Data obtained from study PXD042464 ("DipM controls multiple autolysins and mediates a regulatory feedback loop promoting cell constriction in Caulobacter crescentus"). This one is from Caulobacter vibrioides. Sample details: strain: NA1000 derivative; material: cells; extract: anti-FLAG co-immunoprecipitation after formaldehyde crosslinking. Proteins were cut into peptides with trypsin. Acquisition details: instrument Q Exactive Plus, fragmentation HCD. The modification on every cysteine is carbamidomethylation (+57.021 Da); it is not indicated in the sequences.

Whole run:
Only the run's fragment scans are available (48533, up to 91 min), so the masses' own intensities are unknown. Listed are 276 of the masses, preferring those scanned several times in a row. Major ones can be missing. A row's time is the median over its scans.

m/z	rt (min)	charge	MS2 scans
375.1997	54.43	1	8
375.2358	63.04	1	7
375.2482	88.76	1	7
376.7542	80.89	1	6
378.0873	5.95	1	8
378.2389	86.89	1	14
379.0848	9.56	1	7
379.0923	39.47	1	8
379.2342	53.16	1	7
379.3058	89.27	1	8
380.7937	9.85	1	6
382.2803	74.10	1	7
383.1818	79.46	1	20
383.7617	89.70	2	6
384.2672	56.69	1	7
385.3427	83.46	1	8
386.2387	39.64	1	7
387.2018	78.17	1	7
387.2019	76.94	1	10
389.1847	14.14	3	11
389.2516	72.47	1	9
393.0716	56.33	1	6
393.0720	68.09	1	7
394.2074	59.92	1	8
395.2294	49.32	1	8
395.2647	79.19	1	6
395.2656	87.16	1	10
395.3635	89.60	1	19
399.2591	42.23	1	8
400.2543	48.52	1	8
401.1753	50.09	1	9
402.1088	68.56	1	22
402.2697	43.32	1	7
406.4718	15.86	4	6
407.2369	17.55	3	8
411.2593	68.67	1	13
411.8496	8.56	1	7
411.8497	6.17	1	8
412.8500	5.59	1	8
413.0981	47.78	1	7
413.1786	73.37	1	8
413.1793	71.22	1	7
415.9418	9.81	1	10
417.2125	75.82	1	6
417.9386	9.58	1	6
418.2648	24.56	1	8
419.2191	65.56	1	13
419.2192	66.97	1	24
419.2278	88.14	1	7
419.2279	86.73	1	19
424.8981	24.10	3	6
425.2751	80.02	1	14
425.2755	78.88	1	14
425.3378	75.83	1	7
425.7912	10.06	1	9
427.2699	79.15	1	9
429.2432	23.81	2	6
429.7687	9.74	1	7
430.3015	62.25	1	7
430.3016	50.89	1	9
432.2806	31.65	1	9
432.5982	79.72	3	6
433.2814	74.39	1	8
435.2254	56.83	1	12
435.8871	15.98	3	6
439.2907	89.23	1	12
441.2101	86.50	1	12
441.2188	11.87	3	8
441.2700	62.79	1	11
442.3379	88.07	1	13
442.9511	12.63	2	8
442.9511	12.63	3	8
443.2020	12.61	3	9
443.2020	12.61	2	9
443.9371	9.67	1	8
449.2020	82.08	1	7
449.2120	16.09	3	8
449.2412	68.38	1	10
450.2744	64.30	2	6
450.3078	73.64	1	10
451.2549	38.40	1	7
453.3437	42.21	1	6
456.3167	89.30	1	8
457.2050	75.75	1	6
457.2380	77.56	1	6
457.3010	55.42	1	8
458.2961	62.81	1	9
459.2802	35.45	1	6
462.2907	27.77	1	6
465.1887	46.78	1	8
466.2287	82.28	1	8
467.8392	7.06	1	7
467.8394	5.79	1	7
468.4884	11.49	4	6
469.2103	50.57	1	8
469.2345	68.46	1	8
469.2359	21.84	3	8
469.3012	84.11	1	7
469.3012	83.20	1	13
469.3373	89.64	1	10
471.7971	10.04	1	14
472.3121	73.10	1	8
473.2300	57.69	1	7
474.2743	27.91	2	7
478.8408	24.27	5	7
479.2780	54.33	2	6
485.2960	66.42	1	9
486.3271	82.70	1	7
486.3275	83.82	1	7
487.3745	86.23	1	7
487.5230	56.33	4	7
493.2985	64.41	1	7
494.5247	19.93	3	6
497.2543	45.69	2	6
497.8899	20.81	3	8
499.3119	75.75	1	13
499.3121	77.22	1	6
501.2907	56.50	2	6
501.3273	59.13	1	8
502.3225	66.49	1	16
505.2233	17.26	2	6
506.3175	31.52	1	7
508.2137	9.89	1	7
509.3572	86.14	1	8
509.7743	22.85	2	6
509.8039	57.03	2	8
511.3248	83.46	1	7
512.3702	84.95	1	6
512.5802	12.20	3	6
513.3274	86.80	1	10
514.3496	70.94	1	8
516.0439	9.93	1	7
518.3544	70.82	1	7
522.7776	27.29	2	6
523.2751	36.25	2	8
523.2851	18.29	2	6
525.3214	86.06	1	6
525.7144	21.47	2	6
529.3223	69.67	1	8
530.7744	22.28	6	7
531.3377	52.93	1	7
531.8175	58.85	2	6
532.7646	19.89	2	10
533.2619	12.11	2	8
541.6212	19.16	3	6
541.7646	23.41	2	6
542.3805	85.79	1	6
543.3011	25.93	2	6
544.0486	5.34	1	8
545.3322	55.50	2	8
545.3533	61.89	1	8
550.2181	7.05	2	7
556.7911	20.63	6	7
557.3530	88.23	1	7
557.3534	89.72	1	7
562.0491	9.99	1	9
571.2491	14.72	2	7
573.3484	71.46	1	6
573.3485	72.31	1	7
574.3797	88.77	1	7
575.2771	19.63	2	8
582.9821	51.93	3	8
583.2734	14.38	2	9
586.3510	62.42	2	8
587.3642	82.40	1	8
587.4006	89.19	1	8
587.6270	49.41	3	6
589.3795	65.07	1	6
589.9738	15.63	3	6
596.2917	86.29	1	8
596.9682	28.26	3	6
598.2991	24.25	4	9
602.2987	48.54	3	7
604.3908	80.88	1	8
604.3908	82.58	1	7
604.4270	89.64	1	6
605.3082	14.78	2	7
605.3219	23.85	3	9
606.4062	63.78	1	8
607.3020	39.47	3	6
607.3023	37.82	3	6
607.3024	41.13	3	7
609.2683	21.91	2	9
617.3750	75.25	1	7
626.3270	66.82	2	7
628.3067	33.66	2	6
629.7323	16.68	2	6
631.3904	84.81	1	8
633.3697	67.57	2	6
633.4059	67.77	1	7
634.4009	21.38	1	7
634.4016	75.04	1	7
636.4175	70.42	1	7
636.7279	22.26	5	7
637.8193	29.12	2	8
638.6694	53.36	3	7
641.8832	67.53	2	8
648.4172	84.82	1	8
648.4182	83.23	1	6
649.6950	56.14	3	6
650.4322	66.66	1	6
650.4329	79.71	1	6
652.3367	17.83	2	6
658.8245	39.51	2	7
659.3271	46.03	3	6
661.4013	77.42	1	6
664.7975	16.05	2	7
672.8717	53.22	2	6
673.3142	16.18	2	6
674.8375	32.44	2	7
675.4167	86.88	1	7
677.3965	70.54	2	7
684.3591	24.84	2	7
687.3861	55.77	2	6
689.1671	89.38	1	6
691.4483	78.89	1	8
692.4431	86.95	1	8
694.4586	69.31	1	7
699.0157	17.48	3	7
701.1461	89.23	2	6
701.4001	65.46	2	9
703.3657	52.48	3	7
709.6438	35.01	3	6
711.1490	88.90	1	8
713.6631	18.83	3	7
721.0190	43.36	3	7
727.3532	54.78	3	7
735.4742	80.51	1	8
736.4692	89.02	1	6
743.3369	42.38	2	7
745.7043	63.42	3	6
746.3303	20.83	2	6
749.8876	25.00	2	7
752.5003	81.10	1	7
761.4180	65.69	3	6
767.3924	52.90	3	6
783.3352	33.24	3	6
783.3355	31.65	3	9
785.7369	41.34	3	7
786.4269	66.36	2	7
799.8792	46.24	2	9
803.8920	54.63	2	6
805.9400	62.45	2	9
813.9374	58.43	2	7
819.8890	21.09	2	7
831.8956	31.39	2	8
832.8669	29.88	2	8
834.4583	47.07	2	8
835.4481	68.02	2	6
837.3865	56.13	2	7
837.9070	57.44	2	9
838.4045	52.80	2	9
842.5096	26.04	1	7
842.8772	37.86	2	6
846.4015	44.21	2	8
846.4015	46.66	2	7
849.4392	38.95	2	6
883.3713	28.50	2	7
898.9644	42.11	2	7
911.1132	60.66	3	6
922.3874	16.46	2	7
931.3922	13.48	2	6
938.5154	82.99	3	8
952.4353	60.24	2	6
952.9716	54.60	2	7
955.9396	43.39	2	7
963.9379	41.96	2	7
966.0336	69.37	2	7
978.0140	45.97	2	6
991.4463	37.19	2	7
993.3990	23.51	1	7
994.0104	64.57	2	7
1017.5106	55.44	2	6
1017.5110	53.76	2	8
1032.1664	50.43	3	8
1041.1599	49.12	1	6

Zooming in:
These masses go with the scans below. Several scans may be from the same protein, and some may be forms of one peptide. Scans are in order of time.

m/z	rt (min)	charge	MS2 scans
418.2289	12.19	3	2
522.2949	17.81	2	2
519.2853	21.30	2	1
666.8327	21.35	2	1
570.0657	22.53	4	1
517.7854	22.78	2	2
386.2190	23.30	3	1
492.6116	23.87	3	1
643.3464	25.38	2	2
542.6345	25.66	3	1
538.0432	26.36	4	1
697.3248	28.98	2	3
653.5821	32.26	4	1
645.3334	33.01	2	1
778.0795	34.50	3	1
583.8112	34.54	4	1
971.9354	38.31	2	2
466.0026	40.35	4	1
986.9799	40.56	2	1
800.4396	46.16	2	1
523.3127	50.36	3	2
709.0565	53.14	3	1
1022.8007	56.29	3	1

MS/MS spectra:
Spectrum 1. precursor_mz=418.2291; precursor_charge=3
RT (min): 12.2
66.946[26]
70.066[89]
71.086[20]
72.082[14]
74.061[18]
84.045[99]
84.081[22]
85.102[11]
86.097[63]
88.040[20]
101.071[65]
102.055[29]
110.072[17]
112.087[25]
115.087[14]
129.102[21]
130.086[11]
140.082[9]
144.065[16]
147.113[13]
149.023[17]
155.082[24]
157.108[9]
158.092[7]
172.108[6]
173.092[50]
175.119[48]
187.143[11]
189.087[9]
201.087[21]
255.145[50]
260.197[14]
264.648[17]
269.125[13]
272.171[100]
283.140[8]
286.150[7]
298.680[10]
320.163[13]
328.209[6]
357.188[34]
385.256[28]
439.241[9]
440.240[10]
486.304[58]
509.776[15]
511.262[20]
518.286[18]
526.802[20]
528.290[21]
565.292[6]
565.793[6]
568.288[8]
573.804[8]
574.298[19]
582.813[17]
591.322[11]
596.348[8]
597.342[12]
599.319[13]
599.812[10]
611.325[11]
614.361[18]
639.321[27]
Potential peptides: {"AERPGQQTIPR": "confident"}
Labelled peaks:
imm(P)	70.066
imm(T)	74.061
imm(E-H2O)	84.045
imm(L/I)	86.097
imm(Q)	101.071
imm(E)	102.055
imm(R-NH3)	112.087
internal PG	155.082
y1-H2O	157.108
y1-NH3	158.092
a2	173.092
y1	175.119
b2	201.087
y2-NH3	255.145
y2	272.171
internal PGQ	283.140
internal ER	286.150
y5-H2O++	298.680
b6++	320.163
b3	357.188
y3	385.256
internal RPGQ	439.241
y8-NH3++	440.240
y4	486.304
b5	511.262
y9-NH3++	518.286
y9++	526.802
y10-NH3++	582.813
y10++	591.322
y5-H2O	596.348
a6	611.325
y5	614.361
b6	639.321

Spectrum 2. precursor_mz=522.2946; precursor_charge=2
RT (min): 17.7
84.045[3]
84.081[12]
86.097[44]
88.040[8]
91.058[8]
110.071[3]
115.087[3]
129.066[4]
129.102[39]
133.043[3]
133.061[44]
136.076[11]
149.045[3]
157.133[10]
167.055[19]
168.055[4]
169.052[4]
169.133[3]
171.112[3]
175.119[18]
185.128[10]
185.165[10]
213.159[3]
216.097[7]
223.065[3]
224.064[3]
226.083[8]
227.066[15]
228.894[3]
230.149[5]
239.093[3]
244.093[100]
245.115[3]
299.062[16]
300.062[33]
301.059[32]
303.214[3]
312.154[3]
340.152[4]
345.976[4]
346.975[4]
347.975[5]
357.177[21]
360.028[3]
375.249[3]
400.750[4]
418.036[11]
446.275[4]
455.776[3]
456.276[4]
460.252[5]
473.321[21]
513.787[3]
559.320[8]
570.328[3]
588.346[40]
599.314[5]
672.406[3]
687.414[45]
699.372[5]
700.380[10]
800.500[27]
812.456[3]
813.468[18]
Potential peptides: {"DQLVDAVRK": "confident"}
Labelled peaks:
imm(Q-NH3)	84.045
imm(K-NH3)	84.081
imm(L/I)	86.097
a1	88.040
y1-H2O	129.102
internal AV	171.112
internal LV-CO	185.165
internal LV	213.159
a2	216.097
b2-H2O	226.083
b2-NH3	227.066
b2	244.093
y2	303.214
b3-NH3	340.152
b3	357.177
y7++	400.750
y8-H2O++	455.776
y4	473.321
precursor-NH3++	513.787
y5	588.346
y6	687.414
y7	800.500

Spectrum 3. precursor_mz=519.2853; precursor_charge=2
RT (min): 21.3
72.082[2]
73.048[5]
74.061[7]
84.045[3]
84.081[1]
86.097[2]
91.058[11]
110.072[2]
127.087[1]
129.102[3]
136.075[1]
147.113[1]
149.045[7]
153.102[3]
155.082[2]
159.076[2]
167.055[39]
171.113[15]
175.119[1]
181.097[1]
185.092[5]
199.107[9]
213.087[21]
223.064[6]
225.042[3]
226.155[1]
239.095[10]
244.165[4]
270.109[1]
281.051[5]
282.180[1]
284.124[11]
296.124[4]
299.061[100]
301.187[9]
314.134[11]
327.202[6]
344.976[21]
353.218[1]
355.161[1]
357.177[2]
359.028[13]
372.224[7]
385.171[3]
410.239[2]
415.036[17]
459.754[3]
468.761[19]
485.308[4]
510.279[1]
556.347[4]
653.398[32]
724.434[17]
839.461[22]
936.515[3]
Potential peptides: {"TPDAPALAGPK": "confident"}
Labelled peaks:
a1	74.061
imm(K-NH3)	84.081
imm(L/I)	86.097
y1-H2O	129.102
y1	147.113
a2	171.113
b2-H2O	181.097
b2	199.107
y2-H2O	226.155
y2	244.165
internal PAL	282.180
internal PDA	284.124
b3-H2O	296.124
y3	301.187
b3	314.134
y7++	327.202
internal APAL	353.218
internal DAPA	355.161
a4	357.177
y4	372.224
b4	385.171
internal PALAG	410.239
y10-H2O++	459.754
y10++	468.761
y5	485.308
precursor-H2O++	510.279
y6	556.347
y7	653.398
y8	724.434
y9	839.461
y10	936.515

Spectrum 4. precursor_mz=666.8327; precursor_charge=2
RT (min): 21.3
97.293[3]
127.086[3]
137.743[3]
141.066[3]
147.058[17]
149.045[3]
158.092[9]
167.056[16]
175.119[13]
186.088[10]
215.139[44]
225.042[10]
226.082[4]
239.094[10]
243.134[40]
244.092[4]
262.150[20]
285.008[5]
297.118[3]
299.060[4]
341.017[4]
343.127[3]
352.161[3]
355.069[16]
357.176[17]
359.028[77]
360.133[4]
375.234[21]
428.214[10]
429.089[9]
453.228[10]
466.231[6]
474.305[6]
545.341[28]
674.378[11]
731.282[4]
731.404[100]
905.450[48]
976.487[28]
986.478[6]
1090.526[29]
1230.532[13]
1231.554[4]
Potential peptides: unidentified

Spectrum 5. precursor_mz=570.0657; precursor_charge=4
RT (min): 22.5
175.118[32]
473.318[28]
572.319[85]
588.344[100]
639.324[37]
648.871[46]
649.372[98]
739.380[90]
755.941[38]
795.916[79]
Potential peptides: {"AERPGQQTIPRDQLVDAVRK": "probable"}
Labelled peaks:
y4	473.318
y5	588.344
b6	639.324
y11++	648.871
b13++	739.380
y13++	755.941
b14++	795.916

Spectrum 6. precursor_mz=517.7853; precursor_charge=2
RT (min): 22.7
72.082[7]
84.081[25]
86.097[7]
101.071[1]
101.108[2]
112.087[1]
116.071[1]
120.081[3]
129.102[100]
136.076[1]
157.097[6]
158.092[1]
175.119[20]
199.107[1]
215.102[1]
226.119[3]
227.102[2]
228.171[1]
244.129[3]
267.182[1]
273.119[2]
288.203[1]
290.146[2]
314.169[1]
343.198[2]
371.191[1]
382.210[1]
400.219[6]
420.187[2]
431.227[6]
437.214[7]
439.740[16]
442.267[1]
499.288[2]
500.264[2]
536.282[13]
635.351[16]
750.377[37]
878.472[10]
Potential peptides: {"GVKDVVFDR": "confident"}
Labelled peaks:
imm(V)	72.082
imm(K-NH3)	84.081
imm(K)	101.108
imm(R-NH3)	112.087
imm(F)	120.081
a2	129.102
b2	157.097
y1-NH3	158.092
y1	175.119
internal DV	215.102
internal VK	228.171
internal KD	244.129
b3-H2O	267.182
y2-NH3	273.119
y2	290.146
internal DVV	314.169
internal VKD	343.198
b4-H2O	382.210
b4	400.219
y3-NH3	420.187
y7-NH3++	431.227
y3	437.214
y7++	439.740
internal VKDV	442.267
b5	499.288
y4	536.282
y5	635.351
y6	750.377
y7	878.472

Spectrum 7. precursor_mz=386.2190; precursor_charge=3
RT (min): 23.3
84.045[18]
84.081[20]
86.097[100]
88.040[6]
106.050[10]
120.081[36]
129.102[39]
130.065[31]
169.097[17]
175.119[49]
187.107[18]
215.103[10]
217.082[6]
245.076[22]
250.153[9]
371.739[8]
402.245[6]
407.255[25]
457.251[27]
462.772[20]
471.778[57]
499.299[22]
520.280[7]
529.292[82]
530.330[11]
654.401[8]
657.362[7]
Potential peptides: {"VDEAANLLRR": "confident"}
Labelled peaks:
imm(E-H2O)	84.045
imm(L/I)	86.097
imm(D)	88.040
y1	175.119
a2	187.107
b2	215.103
internal DE-CO	217.082
internal DE	245.076
y6++	371.739
y7++	407.255
y8-H2O++	462.772
y8++	471.778
y9++	529.292
y5-NH3	654.401

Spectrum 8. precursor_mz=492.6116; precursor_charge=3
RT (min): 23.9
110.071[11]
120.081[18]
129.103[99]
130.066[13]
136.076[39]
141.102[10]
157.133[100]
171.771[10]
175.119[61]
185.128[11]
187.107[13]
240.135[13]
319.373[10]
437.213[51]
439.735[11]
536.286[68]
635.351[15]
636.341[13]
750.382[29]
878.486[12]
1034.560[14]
Against scan 6, this peptide measures about 441.26 Da heavier. Recurring here: that scan's y1, y3, y4, y5, y6 and y7++.
Potential peptides: {"AIEKGVKDVVFDR": "confident"}
Labelled peaks:
imm(F)	120.081
a2	157.133
y1	175.119
b2	185.128
y3	437.213
y7++	439.735
y4	536.286
y5	635.351
y6	750.382
y9	1034.560

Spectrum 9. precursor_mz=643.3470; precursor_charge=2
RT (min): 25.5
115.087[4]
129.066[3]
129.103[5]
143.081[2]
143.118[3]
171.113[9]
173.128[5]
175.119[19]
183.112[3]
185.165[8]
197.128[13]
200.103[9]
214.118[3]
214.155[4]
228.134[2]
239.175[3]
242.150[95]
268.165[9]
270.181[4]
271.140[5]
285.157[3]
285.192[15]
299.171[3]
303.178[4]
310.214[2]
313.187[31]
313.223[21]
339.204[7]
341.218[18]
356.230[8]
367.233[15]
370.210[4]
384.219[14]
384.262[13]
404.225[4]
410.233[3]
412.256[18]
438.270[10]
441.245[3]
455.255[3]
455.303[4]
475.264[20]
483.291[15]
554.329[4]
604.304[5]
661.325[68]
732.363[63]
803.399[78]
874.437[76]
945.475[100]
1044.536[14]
Potential peptides: {"AGLVAAAAGEATQR": "confident"}
Labelled peaks:
internal AA-CO	115.087
b2	129.066
internal AA	143.081
internal GL-CO	143.118
internal GL	171.113
y1	175.119
internal AAG	200.103
internal AAA	214.118
a3	214.155
b3	242.150
internal GLV	270.181
internal AAAG	271.140
internal AAAA	285.157
y2	303.178
internal VAAA	313.187
a4	313.223
b4	341.218
a5	384.262
y3	404.225
b5	412.256
y4	475.264
b6	483.291
b7	554.329
y5	604.304
y6	661.325
y7	732.363
y8	803.399
y9	874.437
y10	945.475
y11	1044.536

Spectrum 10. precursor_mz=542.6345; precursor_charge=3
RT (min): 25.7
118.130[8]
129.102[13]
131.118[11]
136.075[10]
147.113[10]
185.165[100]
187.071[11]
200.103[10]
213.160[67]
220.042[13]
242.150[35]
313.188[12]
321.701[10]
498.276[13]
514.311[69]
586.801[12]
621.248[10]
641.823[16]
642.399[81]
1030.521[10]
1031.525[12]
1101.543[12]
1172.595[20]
Potential peptides: {"IVIQAAGESDPERLK": "probable"}
Labelled peaks:
y1-H2O	129.102
y1	147.113
a2	185.165
internal GE	187.071
internal QA	200.103
b2	213.160
internal IQ	242.150
y5-NH3++	313.188
y5++	321.701
y11++	586.801
y12-H2O++	641.823
y5	642.399
y9	1030.521
y9 iso1	1031.525
y11	1172.595

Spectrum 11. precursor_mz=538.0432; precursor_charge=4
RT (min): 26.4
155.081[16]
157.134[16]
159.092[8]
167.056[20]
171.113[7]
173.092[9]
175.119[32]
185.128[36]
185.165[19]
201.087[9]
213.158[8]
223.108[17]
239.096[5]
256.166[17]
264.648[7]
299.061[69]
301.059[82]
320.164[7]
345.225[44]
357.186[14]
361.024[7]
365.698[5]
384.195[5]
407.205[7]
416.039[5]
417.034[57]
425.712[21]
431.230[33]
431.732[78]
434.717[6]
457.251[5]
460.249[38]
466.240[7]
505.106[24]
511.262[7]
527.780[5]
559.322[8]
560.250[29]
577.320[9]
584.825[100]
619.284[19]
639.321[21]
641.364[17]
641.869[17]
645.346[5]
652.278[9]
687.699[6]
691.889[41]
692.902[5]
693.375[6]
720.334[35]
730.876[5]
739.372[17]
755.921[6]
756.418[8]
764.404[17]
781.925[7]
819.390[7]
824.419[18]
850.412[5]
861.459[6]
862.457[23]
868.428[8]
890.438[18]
Relative to scan 5, this peptide measures about 128.09 Da lighter. Recurring here: that scan's b6 and b13++. Moved by the same mass, divided by the ion's charge: scan 5's y4 to 345.225 (y3 here), y5 to 460.249 (y4 here), y11++ to 584.825 (y10++ here), y13++ to 691.889 (y12++ here).
Potential peptides: {"AERPGQQTIPRDQLVDAVR": "confident"}
Labelled peaks:
a2	173.092
y1	175.119
b2	201.087
b6++	320.164
y3	345.225
b3	357.186
b7++	384.195
b8-H2O++	425.712
b8++	434.717
y4	460.249
b5	511.262
y5	559.322
y10++	584.825
b6	639.321
y11++	641.364
y11++ iso1	641.869
y12++	691.889
y18+++	693.375
b13++	739.372
y13++	755.921
y13++ iso1	756.418
b8-H2O	850.412
b8	868.428
Probably co-isolated: LAAVTPDMTR (2+), giving b2 185.128, b3 256.166, y3 407.205, y5 619.284, y6 720.334, y8 890.438

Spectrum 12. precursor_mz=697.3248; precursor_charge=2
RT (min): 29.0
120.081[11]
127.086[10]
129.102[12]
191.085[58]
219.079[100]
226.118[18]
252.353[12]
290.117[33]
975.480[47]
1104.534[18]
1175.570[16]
Potential peptides: {"M(ox)AAEGLTDNAAWK": "probable"}
Labelled peaks:
y1-H2O	129.102
a2	191.085
b2	219.079
b3-CH4SO	226.118
b3	290.117
y10	1104.534
y11	1175.570

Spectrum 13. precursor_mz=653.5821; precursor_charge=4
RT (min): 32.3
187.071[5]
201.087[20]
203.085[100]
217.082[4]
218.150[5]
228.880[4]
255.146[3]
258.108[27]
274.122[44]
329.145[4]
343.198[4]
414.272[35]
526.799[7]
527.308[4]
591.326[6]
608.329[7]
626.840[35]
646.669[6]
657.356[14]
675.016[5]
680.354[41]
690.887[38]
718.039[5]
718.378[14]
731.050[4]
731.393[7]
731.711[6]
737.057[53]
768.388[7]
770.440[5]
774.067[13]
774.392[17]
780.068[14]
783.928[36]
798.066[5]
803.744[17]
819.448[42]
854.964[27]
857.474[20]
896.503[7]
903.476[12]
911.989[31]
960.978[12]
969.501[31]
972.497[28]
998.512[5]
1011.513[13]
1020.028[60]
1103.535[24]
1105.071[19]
Potential peptides: {"MAAEGLTDNAAWKAERPGQQTIPR": "confident"}
Labelled peaks:
internal EG	187.071
internal AE	201.087
b2	203.085
internal TD	217.082
y2-NH3	255.146
internal AEG	258.108
b3	274.122
internal AAEG	329.145
internal QTI	343.198
y9++	526.799
y10++	591.326
y16+++	608.329
y11++	626.840
y17+++	646.669
y18+++	680.354
y12++	690.887
y19+++	718.039
y19+++ iso1	718.378
y20+++	737.057
y21+++	780.068
y13++	783.928
y22+++	803.744
y14++	819.448
y15++	854.964
y8	896.503
y16-NH3++	903.476
y16++	911.989
y17-NH3++	960.978
y17++	969.501
y18-NH3++	1011.513
y18++	1020.028
y20++	1105.071
Probably co-isolated: MAMDSLQDPVAK (2+), giving y2 218.150, y4 414.272, y6 657.356, y7 770.440, y8 857.474, y9 972.497, y10 1103.535

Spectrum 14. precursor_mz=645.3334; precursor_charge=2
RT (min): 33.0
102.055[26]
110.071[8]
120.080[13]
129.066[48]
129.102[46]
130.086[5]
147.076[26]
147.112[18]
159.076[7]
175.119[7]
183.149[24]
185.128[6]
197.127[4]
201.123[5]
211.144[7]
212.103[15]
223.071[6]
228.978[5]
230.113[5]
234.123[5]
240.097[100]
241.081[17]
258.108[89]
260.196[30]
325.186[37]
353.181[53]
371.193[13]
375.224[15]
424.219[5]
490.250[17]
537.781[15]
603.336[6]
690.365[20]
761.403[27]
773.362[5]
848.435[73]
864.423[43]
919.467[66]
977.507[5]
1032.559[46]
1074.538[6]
Potential peptides: {"EQIASASLDDLK": "confident"}
Labelled peaks:
a1	102.055
y1-H2O	129.102
y1-NH3	130.086
y1	147.112
internal AS	159.076
internal IA	185.128
internal SL	201.123
a2	230.113
b2-H2O	240.097
b2-NH3	241.081
b2	258.108
y2	260.196
b3-H2O	353.181
b3	371.193
y3	375.224
b4-H2O	424.219
y4	490.250
y5	603.336
y6	690.365
y7	761.403
y8	848.435
y9	919.467
y10	1032.559

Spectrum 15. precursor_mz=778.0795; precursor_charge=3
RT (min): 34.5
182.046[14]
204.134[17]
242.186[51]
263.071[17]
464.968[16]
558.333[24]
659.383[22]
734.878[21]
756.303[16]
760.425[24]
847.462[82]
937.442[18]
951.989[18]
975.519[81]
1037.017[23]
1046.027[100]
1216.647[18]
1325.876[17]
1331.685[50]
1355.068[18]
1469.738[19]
Potential peptides: {"IKTSYGTLHDQLQSTTGGVLGR": "probable"}
Labelled peaks:
b2	242.186
y6	558.333
y7	659.383
y14++	734.878
y8	760.425
y9	847.462
y18++	951.989
y10	975.519
y20-H2O++	1037.017
y20++	1046.027
y13	1331.685

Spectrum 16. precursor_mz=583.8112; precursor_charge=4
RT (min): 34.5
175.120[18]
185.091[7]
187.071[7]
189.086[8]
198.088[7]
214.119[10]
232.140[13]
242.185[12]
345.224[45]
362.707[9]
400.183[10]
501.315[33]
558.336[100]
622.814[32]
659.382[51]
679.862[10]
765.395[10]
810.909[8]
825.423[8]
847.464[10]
The same neutral mass as scan 15, in a different charge state and at about the same time. The peaks in common include scan 15's b2, y6, y7 and y9.
Potential peptides: {"IKTSYGTLHDQLQSTTGGVLGR": "probable"}
Labelled peaks:
y1	175.120
internal TS	189.086
internal GGV	214.119
y2	232.140
b2	242.185
y3	345.224
y5	501.315
y6	558.336
b11++	622.814
y7	659.382
y9	847.464

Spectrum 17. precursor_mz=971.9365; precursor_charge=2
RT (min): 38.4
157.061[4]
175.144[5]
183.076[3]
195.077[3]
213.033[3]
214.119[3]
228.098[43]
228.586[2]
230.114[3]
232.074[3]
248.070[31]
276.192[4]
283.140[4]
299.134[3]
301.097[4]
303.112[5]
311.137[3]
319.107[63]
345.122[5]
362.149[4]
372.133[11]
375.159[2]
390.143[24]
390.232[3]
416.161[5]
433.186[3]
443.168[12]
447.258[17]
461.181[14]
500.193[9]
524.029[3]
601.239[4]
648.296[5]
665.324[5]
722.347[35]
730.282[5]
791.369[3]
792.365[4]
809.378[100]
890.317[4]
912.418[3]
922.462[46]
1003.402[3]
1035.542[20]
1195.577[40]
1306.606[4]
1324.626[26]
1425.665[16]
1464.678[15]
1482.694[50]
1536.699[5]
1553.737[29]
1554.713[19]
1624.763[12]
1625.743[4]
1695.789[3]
Potential peptides: none found

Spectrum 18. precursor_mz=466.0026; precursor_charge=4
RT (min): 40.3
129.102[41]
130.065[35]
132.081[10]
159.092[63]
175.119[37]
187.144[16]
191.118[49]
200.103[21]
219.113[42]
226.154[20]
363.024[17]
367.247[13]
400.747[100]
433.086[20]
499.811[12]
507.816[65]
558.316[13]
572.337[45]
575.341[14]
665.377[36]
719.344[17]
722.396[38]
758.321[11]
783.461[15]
Potential peptides: {"FAAQNWETLPKPFRR": "confident"}
Labelled peaks:
imm(W)	159.092
y1	175.119
a2	191.118
internal AQ	200.103
b2	219.113
internal PK	226.154
y6++	400.747
y8++	507.816
y4-NH3	558.316
y9++	572.337
y4	575.341
y10++	665.377
y11++	722.396
y6-NH3	783.461

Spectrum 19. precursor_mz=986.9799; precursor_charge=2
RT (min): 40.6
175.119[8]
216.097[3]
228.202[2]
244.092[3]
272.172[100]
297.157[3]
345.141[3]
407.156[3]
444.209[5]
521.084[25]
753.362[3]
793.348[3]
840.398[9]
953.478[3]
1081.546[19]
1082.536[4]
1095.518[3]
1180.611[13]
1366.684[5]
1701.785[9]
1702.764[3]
Potential peptides: {"VTNEYWVGALSGAHTDPR": "confident"}
Labelled peaks:
y1	175.119
internal TN	216.097
internal NE	244.092
y2	272.172
b3-H2O	297.157
internal TNE	345.141
internal NEY	407.156
b4	444.209
y7	753.362
b6	793.348
y8	840.398
y9	953.478
y11	1081.546
y12	1180.611
y13	1366.684
b16	1701.785

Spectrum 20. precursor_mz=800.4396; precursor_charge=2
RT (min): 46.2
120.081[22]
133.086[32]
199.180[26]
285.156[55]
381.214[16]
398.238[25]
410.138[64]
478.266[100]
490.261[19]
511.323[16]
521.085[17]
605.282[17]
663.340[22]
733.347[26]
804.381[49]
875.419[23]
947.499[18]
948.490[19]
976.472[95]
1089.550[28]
Potential peptides: {"LLNGLLTAAGADSAGQK": "confident"}
Labelled peaks:
a2	199.180
internal LNG	285.156
b4-NH3	381.214
b4	398.238
y5	490.261
b5	511.323
y6	605.282
y8	733.347
y9	804.381
y10	875.419
y11	976.472
y12	1089.550

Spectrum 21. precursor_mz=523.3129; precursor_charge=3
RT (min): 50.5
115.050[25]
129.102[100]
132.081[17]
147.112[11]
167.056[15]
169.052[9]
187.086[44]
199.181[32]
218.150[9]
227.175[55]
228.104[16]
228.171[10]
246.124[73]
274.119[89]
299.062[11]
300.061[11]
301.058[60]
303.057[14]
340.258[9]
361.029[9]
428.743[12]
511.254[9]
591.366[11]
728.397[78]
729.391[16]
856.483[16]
Potential peptides: {"SWLLLVKPEAAAAAK": "probable"}
Labelled peaks:
y1-H2O	129.102
y1	147.112
y2	218.150
a2	246.124
b2	274.119
internal LLL	340.258
y9++	428.743
internal PEAAAA	511.254
y12++	591.366
y8	728.397
y9	856.483

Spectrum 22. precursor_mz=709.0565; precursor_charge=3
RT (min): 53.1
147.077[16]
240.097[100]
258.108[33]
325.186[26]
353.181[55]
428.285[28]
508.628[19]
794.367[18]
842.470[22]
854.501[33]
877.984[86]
Potential peptides: {"EQIASASLDDLKAAVANPLAK": "probable"}
Labelled peaks:
b2-H2O	240.097
b2	258.108
internal NPL	325.186
b3-H2O	353.181
y4	428.285
y17++	842.470
y9	854.501
y18++	877.984

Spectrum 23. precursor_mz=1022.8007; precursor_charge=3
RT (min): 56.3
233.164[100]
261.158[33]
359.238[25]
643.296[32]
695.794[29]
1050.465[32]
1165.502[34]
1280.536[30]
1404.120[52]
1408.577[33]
Potential peptides: {"FLPDSDRPNEGVFALQDDDDQWM(ox)ALR": "possible"}
Labelled peaks:
a2	233.164
b2	261.158
y3	359.238
y11-H2O++	695.794
y8	1050.465
y9	1165.502
y10	1280.536
y11	1408.577

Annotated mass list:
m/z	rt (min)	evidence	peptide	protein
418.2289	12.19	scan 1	AERPGQQTIPR	hisS
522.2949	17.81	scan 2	DQLVDAVRK	hisS
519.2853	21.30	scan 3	TPDAPALAGPK	Peptidase, M16 family (A0A0H3CCX1)
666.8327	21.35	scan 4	no label	-
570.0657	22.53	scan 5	AERPGQQTIPRDQLVDAVRK	hisS
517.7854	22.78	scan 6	GVKDVVFDR	rplR
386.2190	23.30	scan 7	VDEAANLLRR	secD
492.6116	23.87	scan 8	AIEKGVKDVVFDR	rplR
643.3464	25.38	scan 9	AGLVAAAAGEATQR	Peptidase, M16 family (A0A0H3CCX1)
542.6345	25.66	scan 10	IVIQAAGESDPERLK	secD
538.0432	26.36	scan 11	AERPGQQTIPRDQLVDAVR	hisS
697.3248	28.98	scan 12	M(ox)AAEGLTDNAAWK	hisS
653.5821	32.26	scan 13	MAAEGLTDNAAWKAERPGQQTIPR	hisS
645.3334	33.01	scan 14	EQIASASLDDLK	Peptidase, M16 family (A0A0H3CCX1)
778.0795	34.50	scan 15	IKTSYGTLHDQLQSTTGGVLGR	Peptidase, M16 family (A0A0H3CCX1)
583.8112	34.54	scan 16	IKTSYGTLHDQLQSTTGGVLGR	Peptidase, M16 family (A0A0H3CCX1)
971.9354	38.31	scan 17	no label	-
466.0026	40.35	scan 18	FAAQNWETLPKPFRR	hisS
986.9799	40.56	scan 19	VTNEYWVGALSGAHTDPR	Peptidase, M16 family (A0A0H3CCX1)
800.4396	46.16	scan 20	LLNGLLTAAGADSAGQK	hisS
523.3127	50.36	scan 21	SWLLLVKPEAAAAAK	Peptidase, M16 family (A0A0H3CCX1)
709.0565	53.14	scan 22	EQIASASLDDLKAAVANPLAK	Peptidase, M16 family (A0A0H3CCX1)
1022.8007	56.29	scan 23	FLPDSDRPNEGVFALQDDDDQWM(ox)ALR (uncertain)	hisS, if the peptide is right

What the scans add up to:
- Scans 1, 2, 5, 11, 12, 13, 18 and 20: 8 peptides of Histidine--tRNA ligase (hisS, Q9A2P3). These scans cover residues 101-115, 181-197 and 459-491 of its 495 residues. Scan 23 may belong here too.
- Scans 3, 9, 14, 15, 16, 19, 21 and 22: 7 peptides of Peptidase, M16 family (CCNA_02721, A0A0H3CCX1). These scans cover residues 43-53, 430-443, 676-697, 716-736, 912-929 and 962-976 of its 976 residues.
- Scans 6 and 8: 2 peptides of Large ribosomal subunit protein uL18 (rplR, B8H4F0). These scans cover residues 81-93 of its 116 residues.
- Scans 7 and 10: 2 peptides of Protein translocase subunit SecD (secD, A0A0H3C9Q4). These scans cover residues 109-118 and 189-203 of its 532 residues.